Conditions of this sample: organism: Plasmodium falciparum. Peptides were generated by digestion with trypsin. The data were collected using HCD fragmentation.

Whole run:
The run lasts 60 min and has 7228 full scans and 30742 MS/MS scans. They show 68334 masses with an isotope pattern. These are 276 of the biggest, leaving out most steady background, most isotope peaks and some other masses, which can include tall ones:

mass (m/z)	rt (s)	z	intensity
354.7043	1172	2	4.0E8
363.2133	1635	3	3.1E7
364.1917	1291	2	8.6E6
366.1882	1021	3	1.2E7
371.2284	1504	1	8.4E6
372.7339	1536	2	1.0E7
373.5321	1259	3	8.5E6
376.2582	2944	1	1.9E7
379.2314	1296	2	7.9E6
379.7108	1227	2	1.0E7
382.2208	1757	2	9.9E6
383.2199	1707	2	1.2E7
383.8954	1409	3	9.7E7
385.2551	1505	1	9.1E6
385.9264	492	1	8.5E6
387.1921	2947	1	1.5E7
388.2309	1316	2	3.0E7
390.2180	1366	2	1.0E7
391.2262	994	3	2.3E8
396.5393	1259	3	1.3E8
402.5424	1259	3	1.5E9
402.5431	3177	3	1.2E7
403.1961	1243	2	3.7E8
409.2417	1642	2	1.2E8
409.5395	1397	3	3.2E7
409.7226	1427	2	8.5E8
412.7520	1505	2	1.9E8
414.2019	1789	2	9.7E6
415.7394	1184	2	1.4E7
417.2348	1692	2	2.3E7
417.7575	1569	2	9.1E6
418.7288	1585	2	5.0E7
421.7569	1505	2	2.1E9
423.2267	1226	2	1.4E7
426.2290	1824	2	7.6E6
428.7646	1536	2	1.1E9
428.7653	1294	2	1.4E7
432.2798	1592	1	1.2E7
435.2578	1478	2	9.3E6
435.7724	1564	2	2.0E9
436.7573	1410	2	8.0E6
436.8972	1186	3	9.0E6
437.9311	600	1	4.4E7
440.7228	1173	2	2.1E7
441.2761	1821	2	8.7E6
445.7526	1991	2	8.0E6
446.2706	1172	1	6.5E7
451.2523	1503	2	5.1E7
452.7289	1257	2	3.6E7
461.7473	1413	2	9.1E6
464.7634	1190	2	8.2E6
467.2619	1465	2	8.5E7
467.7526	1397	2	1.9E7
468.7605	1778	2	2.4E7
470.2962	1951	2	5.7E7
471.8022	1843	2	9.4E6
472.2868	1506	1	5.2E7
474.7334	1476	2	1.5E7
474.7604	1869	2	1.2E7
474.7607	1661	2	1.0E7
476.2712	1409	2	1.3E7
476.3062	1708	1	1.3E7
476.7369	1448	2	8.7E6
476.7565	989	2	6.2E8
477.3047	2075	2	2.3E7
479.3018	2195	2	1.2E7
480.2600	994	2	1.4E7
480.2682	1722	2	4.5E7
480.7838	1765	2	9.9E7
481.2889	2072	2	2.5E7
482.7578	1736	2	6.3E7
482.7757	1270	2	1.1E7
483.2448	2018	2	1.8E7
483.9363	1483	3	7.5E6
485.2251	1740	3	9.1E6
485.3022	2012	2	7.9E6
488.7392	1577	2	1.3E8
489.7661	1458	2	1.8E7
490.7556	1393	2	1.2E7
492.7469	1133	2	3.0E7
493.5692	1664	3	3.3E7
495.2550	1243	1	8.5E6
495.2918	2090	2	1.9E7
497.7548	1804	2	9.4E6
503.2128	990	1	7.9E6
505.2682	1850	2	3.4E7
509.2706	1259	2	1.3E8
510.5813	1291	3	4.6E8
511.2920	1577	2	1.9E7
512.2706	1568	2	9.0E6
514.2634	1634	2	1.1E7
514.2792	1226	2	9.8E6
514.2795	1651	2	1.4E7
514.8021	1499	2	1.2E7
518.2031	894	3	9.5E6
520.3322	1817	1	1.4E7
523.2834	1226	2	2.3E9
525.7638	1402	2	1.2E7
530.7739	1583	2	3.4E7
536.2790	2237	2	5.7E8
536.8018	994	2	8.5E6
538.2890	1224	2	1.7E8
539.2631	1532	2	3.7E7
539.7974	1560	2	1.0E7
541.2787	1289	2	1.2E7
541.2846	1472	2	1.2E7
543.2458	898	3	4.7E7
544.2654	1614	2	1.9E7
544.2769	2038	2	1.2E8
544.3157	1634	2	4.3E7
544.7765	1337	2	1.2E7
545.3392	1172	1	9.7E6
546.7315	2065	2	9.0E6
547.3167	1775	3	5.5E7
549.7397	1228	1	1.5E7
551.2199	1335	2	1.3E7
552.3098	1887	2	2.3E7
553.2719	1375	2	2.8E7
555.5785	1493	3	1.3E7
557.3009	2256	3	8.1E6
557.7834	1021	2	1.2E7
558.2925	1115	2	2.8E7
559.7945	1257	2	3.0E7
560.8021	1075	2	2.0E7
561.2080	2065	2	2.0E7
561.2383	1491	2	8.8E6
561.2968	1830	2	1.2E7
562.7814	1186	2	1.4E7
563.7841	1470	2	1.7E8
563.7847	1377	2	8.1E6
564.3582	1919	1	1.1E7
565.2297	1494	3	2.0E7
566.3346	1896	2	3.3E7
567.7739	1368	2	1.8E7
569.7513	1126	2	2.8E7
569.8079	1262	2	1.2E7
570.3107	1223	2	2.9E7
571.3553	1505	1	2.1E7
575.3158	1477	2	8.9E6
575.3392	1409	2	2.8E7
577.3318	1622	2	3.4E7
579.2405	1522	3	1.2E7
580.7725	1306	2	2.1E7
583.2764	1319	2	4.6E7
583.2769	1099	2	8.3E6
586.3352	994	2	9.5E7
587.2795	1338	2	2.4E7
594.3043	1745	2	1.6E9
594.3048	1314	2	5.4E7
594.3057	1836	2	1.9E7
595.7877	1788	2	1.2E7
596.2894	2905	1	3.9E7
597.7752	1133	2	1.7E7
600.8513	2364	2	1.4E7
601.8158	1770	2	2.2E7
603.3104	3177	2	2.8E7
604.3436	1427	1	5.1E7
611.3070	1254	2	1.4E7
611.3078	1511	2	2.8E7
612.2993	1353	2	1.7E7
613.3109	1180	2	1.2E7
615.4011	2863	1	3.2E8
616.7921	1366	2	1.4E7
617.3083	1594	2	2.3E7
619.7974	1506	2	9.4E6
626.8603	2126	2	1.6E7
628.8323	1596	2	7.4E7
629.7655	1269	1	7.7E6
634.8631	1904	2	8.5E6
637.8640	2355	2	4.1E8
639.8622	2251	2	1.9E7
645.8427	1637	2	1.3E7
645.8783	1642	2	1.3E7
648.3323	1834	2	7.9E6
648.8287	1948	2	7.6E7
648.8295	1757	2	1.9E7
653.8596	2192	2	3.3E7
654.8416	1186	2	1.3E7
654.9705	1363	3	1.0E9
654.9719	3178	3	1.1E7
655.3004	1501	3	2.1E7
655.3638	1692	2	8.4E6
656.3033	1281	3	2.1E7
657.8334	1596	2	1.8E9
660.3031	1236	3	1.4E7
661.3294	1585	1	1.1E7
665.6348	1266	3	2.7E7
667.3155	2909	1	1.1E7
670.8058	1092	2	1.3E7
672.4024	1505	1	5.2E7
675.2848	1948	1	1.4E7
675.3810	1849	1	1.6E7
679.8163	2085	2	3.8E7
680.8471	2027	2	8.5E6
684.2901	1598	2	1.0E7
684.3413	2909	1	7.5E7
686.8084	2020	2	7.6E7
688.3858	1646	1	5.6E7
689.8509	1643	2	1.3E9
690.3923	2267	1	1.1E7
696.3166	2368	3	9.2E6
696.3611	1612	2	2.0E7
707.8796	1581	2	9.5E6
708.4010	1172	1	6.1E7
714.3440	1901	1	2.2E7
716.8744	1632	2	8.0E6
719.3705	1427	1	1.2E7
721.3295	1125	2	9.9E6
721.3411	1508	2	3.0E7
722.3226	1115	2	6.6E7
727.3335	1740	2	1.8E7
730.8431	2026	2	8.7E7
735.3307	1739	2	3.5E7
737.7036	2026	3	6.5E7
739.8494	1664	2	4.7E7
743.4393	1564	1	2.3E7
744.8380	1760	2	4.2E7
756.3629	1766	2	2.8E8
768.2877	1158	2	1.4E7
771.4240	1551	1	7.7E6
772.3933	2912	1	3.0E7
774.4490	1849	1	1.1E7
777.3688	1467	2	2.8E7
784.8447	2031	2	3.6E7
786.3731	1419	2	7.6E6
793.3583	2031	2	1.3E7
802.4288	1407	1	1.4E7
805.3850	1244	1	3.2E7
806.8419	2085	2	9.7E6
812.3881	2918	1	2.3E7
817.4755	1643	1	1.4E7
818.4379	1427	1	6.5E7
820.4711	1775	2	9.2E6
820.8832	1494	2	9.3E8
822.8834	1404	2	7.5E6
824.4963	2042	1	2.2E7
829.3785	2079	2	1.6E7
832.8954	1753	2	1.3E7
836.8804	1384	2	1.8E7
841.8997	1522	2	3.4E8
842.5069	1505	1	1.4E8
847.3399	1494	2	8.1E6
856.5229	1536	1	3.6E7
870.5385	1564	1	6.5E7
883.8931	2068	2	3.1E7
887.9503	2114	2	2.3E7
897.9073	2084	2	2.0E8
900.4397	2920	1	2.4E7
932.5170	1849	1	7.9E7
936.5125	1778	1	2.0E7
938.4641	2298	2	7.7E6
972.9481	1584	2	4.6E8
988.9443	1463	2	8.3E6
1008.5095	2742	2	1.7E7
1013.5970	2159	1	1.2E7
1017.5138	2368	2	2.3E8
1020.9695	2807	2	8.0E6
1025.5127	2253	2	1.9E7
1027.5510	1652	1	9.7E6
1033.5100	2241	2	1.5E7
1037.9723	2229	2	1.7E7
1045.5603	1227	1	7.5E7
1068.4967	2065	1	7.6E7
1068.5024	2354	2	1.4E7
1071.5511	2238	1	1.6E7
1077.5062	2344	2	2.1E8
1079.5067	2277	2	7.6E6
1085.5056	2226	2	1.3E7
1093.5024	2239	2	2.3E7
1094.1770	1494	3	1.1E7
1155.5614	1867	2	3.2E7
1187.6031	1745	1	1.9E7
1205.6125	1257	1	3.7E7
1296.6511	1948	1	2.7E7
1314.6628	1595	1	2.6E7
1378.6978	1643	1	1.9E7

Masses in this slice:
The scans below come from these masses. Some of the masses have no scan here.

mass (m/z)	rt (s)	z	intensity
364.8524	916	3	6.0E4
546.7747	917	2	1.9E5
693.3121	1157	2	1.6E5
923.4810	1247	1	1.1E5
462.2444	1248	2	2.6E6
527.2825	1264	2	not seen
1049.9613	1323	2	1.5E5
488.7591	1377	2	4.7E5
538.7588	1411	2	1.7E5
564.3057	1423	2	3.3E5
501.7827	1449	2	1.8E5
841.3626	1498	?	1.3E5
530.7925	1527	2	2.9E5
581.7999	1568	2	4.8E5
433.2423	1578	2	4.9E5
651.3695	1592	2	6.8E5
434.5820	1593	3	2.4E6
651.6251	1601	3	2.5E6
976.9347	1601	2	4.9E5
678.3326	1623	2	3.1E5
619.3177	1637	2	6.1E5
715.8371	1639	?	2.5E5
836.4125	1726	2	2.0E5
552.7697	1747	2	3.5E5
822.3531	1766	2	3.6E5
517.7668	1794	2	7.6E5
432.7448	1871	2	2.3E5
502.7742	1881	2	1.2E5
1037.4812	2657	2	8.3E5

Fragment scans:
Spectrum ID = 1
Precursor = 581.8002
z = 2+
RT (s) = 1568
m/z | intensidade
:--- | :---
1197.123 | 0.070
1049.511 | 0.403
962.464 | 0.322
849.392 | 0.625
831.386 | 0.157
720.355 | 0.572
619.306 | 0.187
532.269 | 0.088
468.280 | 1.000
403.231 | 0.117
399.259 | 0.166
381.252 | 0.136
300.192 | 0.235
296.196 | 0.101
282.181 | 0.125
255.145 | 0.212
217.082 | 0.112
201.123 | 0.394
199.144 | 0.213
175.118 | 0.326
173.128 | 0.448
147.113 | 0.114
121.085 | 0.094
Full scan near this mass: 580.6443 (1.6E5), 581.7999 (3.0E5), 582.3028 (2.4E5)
Annotation: y1 +R at 175.12; y3 +ID at 403.23; y4 +E at 532.27; y5 +S at 619.31; y6 +T at 720.36; y7 +E at 849.39; y8 +I at 962.46; y9 +S at 1049.51; b2 +IS at 201.12; y7-H2O at 831.39; b3-H2O at 296.20; a2 at 173.13; int SE at 217.08
Possible peptides:
1. ISIETSEIDR (99%)

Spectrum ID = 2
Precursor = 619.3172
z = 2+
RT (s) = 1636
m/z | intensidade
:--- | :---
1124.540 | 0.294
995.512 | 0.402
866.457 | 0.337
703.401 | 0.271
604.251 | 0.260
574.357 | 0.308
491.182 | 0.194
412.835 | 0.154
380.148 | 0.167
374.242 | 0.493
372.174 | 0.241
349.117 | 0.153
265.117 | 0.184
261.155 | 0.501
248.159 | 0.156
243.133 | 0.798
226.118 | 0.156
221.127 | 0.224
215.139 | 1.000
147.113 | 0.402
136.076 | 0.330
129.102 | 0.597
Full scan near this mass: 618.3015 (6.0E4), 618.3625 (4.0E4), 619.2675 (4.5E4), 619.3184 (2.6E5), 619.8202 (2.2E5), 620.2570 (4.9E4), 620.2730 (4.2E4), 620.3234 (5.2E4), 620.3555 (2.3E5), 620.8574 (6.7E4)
Annotation: y1 +K at 147.11; y2 +N at 261.16; y3 +I at 374.24; y5 +SI at 574.36; y6 +E at 703.40; y7 +Y at 866.46; y8 +E at 995.51; y9 +E at 1124.54; b2 +IE at 243.13; b3 +E at 372.17; y1-H2O at 129.10; a2 at 215.14; int YES at 380.15; immonium Y at 136.08
Possible peptides:
1. IEEYESIINK (99%)

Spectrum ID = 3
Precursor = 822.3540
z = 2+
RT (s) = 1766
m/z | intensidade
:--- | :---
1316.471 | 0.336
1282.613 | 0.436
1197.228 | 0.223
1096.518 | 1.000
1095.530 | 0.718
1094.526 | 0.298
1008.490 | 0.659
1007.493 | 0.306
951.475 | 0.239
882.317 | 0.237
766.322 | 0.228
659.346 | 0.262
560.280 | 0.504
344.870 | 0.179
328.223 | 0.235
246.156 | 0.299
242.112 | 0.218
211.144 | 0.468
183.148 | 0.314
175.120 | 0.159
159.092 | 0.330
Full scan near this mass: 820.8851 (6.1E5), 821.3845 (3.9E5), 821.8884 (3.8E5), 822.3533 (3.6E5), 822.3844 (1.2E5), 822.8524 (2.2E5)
Annotation: none made
Possible peptides: unidentified

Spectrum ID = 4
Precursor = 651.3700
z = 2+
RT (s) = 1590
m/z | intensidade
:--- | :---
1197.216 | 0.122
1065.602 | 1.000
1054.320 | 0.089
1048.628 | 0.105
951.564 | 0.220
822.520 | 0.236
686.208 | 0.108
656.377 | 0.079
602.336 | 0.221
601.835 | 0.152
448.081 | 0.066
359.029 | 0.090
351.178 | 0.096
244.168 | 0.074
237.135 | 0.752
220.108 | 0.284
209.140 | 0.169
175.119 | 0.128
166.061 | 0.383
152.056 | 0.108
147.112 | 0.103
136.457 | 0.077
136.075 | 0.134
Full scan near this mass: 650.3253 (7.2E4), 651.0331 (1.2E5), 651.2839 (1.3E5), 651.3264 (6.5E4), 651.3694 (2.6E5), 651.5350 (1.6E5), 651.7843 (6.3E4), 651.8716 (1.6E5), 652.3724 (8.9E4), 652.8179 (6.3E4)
Annotation: y1 +R at 175.12; y8 at 822.52; y9 +E at 951.56; y10 +N at 1065.60; y11++ +H at 601.84; b2 +VH at 237.14; b3 +N at 351.18; a2 at 209.14; y11++ isotope at 602.34
Possible peptides:
1. VHNEGLPAPIVR (90%)

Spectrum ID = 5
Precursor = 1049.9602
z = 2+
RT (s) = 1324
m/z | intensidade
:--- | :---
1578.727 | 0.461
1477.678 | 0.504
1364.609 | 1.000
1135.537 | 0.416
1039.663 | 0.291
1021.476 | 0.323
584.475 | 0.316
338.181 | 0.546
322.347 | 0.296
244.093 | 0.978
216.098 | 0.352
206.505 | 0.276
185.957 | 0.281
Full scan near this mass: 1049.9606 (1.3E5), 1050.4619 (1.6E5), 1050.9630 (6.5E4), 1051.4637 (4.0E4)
Annotation: y2 +YR at 338.18; y8 at 1021.48; y9 +N at 1135.54; y11 +ND at 1364.61; y12 +I at 1477.68; y13 +T at 1578.73; b2 +NE at 244.09; a2 at 216.10
Possible peptides:
1. NEYNTINDNNNNNNIYR (90%)

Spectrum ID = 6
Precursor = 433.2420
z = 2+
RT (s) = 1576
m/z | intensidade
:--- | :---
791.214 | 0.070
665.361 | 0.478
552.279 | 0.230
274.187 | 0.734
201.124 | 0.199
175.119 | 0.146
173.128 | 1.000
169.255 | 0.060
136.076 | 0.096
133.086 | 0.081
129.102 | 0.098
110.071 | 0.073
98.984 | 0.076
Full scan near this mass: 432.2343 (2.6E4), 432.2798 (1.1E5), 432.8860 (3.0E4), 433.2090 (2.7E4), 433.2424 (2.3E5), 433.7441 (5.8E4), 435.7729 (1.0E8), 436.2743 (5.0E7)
Annotation: y1 +R at 175.12; y2 +V at 274.19; y4 +YD at 552.28; y5 +I at 665.36; b2 +SI at 201.12; a2 at 173.13; immonium Y at 136.08
Possible peptides:
1. SIIYDVR (99%)

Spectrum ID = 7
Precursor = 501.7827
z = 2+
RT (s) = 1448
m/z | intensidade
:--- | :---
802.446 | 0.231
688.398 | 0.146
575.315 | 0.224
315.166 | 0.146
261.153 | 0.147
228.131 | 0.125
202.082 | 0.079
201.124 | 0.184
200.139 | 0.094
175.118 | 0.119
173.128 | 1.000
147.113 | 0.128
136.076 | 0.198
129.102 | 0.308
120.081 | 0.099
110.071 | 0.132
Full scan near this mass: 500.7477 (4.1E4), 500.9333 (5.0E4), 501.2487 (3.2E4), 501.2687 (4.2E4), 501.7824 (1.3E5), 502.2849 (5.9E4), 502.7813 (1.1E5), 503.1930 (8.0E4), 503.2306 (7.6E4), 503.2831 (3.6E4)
Annotation: y1 +K at 147.11; y2 +N at 261.15; y5 +SNI at 575.32; y6 +I at 688.40; y7 +N at 802.45; b2 +SI at 201.12; b3 +N at 315.17; y1-H2O at 129.10; a2 at 173.13; int SN at 202.08
Possible peptides:
1. SINISNINK (99%)

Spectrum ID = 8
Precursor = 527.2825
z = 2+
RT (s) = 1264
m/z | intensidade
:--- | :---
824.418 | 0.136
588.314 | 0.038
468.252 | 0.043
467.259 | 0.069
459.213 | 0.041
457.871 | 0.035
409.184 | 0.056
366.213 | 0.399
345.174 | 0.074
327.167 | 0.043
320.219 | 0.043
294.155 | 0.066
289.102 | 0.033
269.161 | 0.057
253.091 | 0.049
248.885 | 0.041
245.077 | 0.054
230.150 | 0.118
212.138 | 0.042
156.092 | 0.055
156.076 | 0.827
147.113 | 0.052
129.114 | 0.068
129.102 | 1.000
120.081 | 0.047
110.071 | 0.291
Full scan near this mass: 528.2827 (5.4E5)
Annotation: y1 +H at 156.08; y2 +L at 269.16; y3 +P at 366.21; y4 +T at 467.26; y7 +DEL at 824.42; b2 +TK at 230.15; b3 +D at 345.17; b5++ +EL at 294.16; b2-H2O at 212.14; b3-H2O at 327.17; int DE at 245.08; immonium H at 110.07
Possible peptides:
1. TKDELTPLH (99%)

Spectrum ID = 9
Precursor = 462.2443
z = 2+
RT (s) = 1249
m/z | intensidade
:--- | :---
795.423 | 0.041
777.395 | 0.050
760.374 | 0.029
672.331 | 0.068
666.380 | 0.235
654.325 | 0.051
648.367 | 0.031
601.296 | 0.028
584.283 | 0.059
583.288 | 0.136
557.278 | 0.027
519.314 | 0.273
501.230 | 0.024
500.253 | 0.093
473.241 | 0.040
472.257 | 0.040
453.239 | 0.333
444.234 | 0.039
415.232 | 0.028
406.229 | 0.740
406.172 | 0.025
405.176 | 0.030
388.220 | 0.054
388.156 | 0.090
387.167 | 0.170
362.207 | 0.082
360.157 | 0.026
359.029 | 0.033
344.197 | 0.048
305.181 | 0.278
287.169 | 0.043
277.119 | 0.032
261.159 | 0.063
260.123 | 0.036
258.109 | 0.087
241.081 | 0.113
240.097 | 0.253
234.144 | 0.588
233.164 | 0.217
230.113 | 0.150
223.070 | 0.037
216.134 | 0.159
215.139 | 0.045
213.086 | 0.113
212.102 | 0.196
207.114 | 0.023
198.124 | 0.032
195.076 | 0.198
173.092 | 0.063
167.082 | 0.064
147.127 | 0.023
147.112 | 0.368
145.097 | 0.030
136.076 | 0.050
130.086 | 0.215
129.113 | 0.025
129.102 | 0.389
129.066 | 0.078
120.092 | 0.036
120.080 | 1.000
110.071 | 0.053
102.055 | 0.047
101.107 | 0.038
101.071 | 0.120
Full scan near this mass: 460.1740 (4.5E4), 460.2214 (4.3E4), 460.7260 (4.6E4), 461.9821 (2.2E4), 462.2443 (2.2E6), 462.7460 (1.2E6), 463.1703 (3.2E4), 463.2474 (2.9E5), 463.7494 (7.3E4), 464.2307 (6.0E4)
Annotation: y1 +K at 147.11; y2 +S at 234.14; y3 +A at 305.18; y4 +T at 406.23; y5 +I at 519.31; y6 +F at 666.38; y7 +E at 795.42; b2 +QE at 258.11; b3 +F at 405.18; y1-H2O at 129.10; y1-NH3 at 130.09; y2-H2O at 216.13; y3-H2O at 287.17; y4-H2O at 388.22; y6-H2O at 648.37; b2-H2O at 240.10; b2-NH3 at 241.08; b3-H2O at 387.17; b4-H2O at 500.25; b4-NH3 at 501.23; b5-H2O at 601.30; b6-H2O at 672.33; a1 at 101.07; a2 at 230.11; parent-H2O++ at 453.24; int TA-CO at 145.10; int TA at 173.09; int IT at 215.14; int FI-CO at 233.16; int TAS at 260.12; int FI at 261.16; int EF at 277.12; int FIT-H2O at 344.20; int FIT at 362.21; immonium K at 101.11; immonium E at 102.06; immonium F at 120.08
Possible peptides:
1. QEFITASK (99%)

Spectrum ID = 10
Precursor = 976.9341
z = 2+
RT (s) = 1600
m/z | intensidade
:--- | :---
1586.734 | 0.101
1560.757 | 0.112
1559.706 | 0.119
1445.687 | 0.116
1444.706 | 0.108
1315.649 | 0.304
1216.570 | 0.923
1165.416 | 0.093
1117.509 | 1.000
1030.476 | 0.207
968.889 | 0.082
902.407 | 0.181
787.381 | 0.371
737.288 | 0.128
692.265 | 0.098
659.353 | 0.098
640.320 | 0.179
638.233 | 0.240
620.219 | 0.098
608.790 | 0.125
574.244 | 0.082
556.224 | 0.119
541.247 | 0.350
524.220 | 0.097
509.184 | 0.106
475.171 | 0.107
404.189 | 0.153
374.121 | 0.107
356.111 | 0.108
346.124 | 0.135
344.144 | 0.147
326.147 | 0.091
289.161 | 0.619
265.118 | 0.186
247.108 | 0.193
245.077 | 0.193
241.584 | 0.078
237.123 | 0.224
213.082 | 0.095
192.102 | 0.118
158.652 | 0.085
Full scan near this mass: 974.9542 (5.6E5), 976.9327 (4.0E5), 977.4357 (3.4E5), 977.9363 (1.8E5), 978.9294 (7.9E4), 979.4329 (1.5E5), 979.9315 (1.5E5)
Annotation: y2 +NR at 289.16; y3 +D at 404.19; y4 +H at 541.25; y5 +V at 640.32; y6 +F at 787.38; y7 +D at 902.41; y8 +Q at 1030.48; y9 +S at 1117.51; y10 +V at 1216.57; y10++ at 608.79; y11 +V at 1315.65; y12 +E at 1444.71; y13 +D at 1559.71; b2 +YT at 265.12; b4 +ED at 509.18; b5 +E at 638.23; b6 +V at 737.29; y4-NH3 at 524.22; b2-H2O at 247.11; b5-H2O at 620.22; a2 at 237.12; int ED at 245.08; int DEV at 344.14; int TED at 346.12; int EDE-H2O at 356.11; int EDE at 374.12
Possible peptides:
1. YTEDEVVSQDFVHDNR (99%)

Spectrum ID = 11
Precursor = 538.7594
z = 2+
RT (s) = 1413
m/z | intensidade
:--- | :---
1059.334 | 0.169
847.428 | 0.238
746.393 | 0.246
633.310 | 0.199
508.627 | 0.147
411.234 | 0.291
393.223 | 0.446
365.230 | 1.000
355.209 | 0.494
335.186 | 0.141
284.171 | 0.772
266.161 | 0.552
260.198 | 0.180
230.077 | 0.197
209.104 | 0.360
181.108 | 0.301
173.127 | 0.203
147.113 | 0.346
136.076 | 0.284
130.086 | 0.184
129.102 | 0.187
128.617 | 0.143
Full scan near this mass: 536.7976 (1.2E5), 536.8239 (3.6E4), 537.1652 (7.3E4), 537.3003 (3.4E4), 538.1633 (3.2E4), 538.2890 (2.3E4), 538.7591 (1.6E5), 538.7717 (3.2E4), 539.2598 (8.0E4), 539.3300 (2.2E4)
Annotation: y1 +K at 147.11; y2 +L at 260.20; y5 +EED at 633.31; y6 +L at 746.39; b2 +ND at 230.08; y1-H2O at 129.10; y1-NH3 at 130.09
Possible peptides:
1. NDTLEEDLK (99%)

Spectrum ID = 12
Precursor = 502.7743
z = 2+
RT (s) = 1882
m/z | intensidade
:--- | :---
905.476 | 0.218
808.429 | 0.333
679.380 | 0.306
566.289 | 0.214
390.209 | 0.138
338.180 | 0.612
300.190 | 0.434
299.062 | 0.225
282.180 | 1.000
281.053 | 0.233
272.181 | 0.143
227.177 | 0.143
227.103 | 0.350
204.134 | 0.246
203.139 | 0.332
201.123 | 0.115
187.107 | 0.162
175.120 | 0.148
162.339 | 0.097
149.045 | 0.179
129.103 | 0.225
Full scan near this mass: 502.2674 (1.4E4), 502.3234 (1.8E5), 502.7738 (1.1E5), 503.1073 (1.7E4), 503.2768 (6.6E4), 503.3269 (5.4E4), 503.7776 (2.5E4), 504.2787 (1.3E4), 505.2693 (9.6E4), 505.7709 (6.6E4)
Annotation: y1 +R at 175.12; y2 +Y at 338.18; y4 +LD at 566.29; y5 +I at 679.38; y6 +E at 808.43; y7 +P at 905.48
Possible peptides:
1. VPEILDYR (99%)

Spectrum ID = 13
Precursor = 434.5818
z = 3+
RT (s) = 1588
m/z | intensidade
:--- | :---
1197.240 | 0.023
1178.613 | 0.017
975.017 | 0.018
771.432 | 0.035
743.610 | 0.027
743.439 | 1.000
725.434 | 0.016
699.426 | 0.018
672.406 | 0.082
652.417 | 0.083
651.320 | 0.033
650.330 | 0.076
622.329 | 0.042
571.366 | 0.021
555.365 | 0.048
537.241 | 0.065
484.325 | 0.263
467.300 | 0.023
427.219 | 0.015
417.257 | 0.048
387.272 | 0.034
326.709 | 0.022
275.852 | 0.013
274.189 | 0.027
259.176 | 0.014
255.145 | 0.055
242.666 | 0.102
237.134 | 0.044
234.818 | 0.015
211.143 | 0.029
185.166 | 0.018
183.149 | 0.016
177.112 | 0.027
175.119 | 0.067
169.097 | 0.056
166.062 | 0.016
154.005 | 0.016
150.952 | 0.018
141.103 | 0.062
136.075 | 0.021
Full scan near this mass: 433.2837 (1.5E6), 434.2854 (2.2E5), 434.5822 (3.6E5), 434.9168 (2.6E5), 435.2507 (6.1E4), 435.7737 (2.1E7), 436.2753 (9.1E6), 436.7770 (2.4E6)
Annotation: y1 +R at 175.12; y2 +V at 274.19; y3 +I at 387.27; y4 +P at 484.33; y4++ at 242.67; y5 +A at 555.37; y6 +P at 652.42; y6++ at 326.71; b2 +VH at 237.13; b5 +NEG at 537.24; b6 +L at 650.33; y4-NH3 at 467.30; a6 at 622.33
Possible peptides:
1. VHNEGLPAPIVR (99%)

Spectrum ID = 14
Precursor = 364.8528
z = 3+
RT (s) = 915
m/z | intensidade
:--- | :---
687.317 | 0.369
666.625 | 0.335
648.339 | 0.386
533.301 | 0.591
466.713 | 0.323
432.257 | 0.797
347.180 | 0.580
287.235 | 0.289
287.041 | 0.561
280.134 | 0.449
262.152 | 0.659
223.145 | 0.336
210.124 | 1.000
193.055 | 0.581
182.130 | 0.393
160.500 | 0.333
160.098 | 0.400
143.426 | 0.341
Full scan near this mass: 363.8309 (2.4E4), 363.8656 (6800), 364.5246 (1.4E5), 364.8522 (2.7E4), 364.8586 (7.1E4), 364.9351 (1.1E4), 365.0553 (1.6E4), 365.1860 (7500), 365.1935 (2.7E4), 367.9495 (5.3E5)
Annotation: y2 +SR at 262.15; y4 +GI at 432.26; y5 +T at 533.30; y6 +D at 648.34
Possible peptides:
1. [Gln->pyro-Glu]-QVHPDTGISR (90%)

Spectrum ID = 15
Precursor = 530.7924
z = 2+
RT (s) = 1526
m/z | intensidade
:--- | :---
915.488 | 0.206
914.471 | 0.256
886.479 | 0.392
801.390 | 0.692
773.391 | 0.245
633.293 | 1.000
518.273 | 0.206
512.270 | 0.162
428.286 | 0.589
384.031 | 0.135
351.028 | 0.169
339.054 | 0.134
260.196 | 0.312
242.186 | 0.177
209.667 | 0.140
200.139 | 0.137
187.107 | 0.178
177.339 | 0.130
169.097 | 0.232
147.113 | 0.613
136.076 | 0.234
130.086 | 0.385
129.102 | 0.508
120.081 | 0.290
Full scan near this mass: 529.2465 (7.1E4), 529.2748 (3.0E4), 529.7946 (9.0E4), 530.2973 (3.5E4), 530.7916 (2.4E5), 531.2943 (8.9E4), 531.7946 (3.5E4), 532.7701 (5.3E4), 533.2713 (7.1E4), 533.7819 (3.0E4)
Annotation: y1 +K at 147.11; y2 +L at 260.20; y4 +PA at 428.29; b4 at 518.27; b5 +D at 633.29; b7 +PA at 801.39; b8 +L at 914.47; y1-H2O at 129.10; y1-NH3 at 130.09; y2-H2O at 242.19; a2 at 187.11; a7 at 773.39; a8 at 886.48; int PA at 169.10; immonium F at 120.08
Possible peptides:
1. DVFRDPALK (80%)

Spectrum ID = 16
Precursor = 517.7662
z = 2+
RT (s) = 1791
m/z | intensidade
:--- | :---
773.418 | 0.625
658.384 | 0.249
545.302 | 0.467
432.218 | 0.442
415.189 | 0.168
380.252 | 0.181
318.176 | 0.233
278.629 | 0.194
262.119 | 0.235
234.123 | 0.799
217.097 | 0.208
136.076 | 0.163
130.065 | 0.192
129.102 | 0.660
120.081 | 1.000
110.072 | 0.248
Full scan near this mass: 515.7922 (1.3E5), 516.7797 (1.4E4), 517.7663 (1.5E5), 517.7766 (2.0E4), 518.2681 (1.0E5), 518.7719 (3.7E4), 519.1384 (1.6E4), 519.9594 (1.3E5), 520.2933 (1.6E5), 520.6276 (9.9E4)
Annotation: y3 +GNK at 318.18; y4 +N at 432.22; y5 +L at 545.30; y6 +I at 658.38; y7 +D at 773.42; b2 +NF at 262.12; y1-H2O at 129.10; y4-NH3 at 415.19; a2 at 234.12; immonium F at 120.08
Possible peptides:
1. NFDILNGNK (99%)

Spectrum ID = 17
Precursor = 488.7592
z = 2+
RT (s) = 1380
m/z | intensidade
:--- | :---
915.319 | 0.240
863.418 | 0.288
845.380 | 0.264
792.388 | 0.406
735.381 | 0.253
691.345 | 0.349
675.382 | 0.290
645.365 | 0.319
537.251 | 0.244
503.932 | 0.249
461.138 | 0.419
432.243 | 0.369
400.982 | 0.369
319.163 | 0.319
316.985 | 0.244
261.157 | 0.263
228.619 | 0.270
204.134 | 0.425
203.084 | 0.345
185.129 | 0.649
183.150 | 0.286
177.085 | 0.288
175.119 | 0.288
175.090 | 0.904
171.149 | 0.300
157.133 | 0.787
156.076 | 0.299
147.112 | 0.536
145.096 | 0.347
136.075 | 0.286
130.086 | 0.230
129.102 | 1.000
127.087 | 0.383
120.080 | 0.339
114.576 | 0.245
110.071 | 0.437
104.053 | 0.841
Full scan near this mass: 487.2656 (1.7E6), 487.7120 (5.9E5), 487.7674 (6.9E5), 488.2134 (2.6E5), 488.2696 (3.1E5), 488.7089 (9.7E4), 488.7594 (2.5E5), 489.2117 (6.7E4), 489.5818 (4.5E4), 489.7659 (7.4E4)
Annotation: y1 +K at 147.11; y2 +G at 204.13; y3 +D at 319.16; y4 +I at 432.24; y6 +MQ at 691.35; y7 +T at 792.39; y8 +A at 863.42; b2 +IA at 185.13; y1-H2O at 129.10; y1-NH3 at 130.09; a2 at 157.13; immonium M at 104.05
Possible peptides:
1. IATMQIDGK (99%)

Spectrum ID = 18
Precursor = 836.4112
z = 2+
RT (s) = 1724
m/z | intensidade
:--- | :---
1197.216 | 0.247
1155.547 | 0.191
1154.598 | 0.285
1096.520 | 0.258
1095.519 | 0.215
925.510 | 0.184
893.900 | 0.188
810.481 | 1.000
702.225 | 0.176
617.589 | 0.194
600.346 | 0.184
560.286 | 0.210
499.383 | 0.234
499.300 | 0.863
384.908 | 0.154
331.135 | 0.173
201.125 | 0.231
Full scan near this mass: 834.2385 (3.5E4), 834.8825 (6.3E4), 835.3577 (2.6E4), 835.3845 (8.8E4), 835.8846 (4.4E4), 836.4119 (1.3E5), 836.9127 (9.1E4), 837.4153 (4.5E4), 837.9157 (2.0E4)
Annotation: y4 at 499.30; y5 +T at 600.35; y7 +PL at 810.48; y8 +D at 925.51; a2 at 201.13
Possible peptides:
1. EVTSTNDDPLTPLNR (90%)

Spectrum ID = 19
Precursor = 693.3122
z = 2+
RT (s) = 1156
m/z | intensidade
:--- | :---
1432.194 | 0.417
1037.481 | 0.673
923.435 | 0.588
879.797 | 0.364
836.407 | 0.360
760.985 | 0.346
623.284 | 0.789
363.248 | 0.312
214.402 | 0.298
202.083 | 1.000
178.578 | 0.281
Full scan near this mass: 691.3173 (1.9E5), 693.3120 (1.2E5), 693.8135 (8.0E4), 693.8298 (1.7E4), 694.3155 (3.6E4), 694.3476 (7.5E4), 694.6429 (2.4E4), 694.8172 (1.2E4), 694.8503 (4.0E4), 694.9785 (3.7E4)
Annotation: y5 at 623.28; y7 +NV at 836.41; y8 +S at 923.44; y9 +N at 1037.48; b2 +SN at 202.08
Possible peptides:
1. SNFNSNVYNGNR (90%)

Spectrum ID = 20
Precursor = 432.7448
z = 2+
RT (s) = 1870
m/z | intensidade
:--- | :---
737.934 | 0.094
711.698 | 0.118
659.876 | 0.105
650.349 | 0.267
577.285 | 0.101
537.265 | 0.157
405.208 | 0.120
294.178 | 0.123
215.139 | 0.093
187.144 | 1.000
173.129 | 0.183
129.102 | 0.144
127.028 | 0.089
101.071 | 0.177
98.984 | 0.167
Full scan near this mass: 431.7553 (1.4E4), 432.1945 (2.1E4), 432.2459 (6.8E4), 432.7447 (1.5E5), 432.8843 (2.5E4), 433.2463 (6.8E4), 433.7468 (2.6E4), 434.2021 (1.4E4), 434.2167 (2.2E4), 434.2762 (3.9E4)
Annotation: y2 +FK at 294.18; y4 +DQ at 537.27; y5 +L at 650.35; b2 +TL at 215.14; y1-H2O at 129.10; y3-NH3 at 405.21; a2 at 187.14; immonium Q at 101.07
Possible peptides:
1. TLLDQFK (70%)

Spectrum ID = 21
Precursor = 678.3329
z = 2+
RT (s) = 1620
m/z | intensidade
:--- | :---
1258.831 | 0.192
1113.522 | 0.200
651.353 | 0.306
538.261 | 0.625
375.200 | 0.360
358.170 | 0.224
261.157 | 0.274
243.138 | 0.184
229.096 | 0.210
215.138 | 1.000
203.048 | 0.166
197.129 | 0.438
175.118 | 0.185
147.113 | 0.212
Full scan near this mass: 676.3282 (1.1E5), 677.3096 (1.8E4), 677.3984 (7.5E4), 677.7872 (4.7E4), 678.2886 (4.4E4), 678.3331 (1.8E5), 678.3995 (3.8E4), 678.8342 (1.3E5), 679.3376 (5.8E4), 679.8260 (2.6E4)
Annotation: y1 +K at 147.11; y2 +N at 261.16; y3 +N at 375.20; y4 +Y at 538.26; y5 +I at 651.35; y9 at 1113.52; b2 +EL at 243.14; y3-NH3 at 358.17; a2 at 215.14
Possible peptides:
1. ELSNNFIYNNK (99%)

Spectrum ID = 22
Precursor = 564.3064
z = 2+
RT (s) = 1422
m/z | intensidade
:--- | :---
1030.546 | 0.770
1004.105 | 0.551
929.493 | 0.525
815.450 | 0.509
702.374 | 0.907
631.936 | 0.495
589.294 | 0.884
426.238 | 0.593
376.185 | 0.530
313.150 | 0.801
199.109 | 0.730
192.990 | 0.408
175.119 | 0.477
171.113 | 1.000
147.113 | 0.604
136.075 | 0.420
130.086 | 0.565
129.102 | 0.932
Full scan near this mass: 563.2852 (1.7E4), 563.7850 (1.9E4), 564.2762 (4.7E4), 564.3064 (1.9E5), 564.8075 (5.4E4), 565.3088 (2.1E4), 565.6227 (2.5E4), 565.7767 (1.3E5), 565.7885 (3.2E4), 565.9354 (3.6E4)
Annotation: y1 +K at 147.11; y3 +ND at 376.19; y5 +NV at 589.29; y6 +I at 702.37; y7 +I at 815.45; y8 +N at 929.49; y9 +T at 1030.55; b2 +PT at 199.11; b3 +N at 313.15; b4 +I at 426.24; y1-H2O at 129.10; y1-NH3 at 130.09; a2 at 171.11
Possible peptides:
1. PTNIINVNDK (99%)

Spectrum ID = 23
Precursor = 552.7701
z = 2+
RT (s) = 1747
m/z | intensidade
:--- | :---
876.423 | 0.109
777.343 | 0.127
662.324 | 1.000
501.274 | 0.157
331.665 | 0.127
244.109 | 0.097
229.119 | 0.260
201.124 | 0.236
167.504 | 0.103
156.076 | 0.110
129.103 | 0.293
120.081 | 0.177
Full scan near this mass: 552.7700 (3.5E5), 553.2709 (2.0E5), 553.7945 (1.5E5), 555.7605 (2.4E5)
Annotation: y5 at 662.32; y5++ at 331.67; y6 +D at 777.34; y7 +V at 876.42; b2 +DI at 229.12; a2 at 201.12
Possible peptides:
1. DIVDVC[Carbamidomethyl]LDR (90%)

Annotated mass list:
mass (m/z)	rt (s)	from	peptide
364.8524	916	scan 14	[Gln->pyro-Glu]-QVHPDTGISR
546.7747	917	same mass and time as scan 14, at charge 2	[Gln->pyro-Glu]-QVHPDTGISR
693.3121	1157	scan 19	SNFNSNVYNGNR
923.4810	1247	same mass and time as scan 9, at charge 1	QEFITASK
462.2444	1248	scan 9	QEFITASK
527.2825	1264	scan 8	TKDELTPLH
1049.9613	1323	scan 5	NEYNTINDNNNNNNIYR
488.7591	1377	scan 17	IATMQIDGK
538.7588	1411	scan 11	NDTLEEDLK
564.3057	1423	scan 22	PTNIINVNDK
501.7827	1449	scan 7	SINISNINK
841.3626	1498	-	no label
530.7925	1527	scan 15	DVFRDPALK (uncertain)
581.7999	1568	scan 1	ISIETSEIDR
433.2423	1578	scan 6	SIIYDVR
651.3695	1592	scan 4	VHNEGLPAPIVR
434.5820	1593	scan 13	VHNEGLPAPIVR
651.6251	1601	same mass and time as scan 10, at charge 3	YTEDEVVSQDFVHDNR
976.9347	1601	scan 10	YTEDEVVSQDFVHDNR
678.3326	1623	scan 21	ELSNNFIYNNK
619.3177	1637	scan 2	IEEYESIINK
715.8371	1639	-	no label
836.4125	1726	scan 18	EVTSTNDDPLTPLNR
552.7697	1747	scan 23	DIVDVC[Carbamidomethyl]LDR
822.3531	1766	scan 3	no label
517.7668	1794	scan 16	NFDILNGNK
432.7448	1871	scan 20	TLLDQFK (uncertain)
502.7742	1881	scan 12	VPEILDYR
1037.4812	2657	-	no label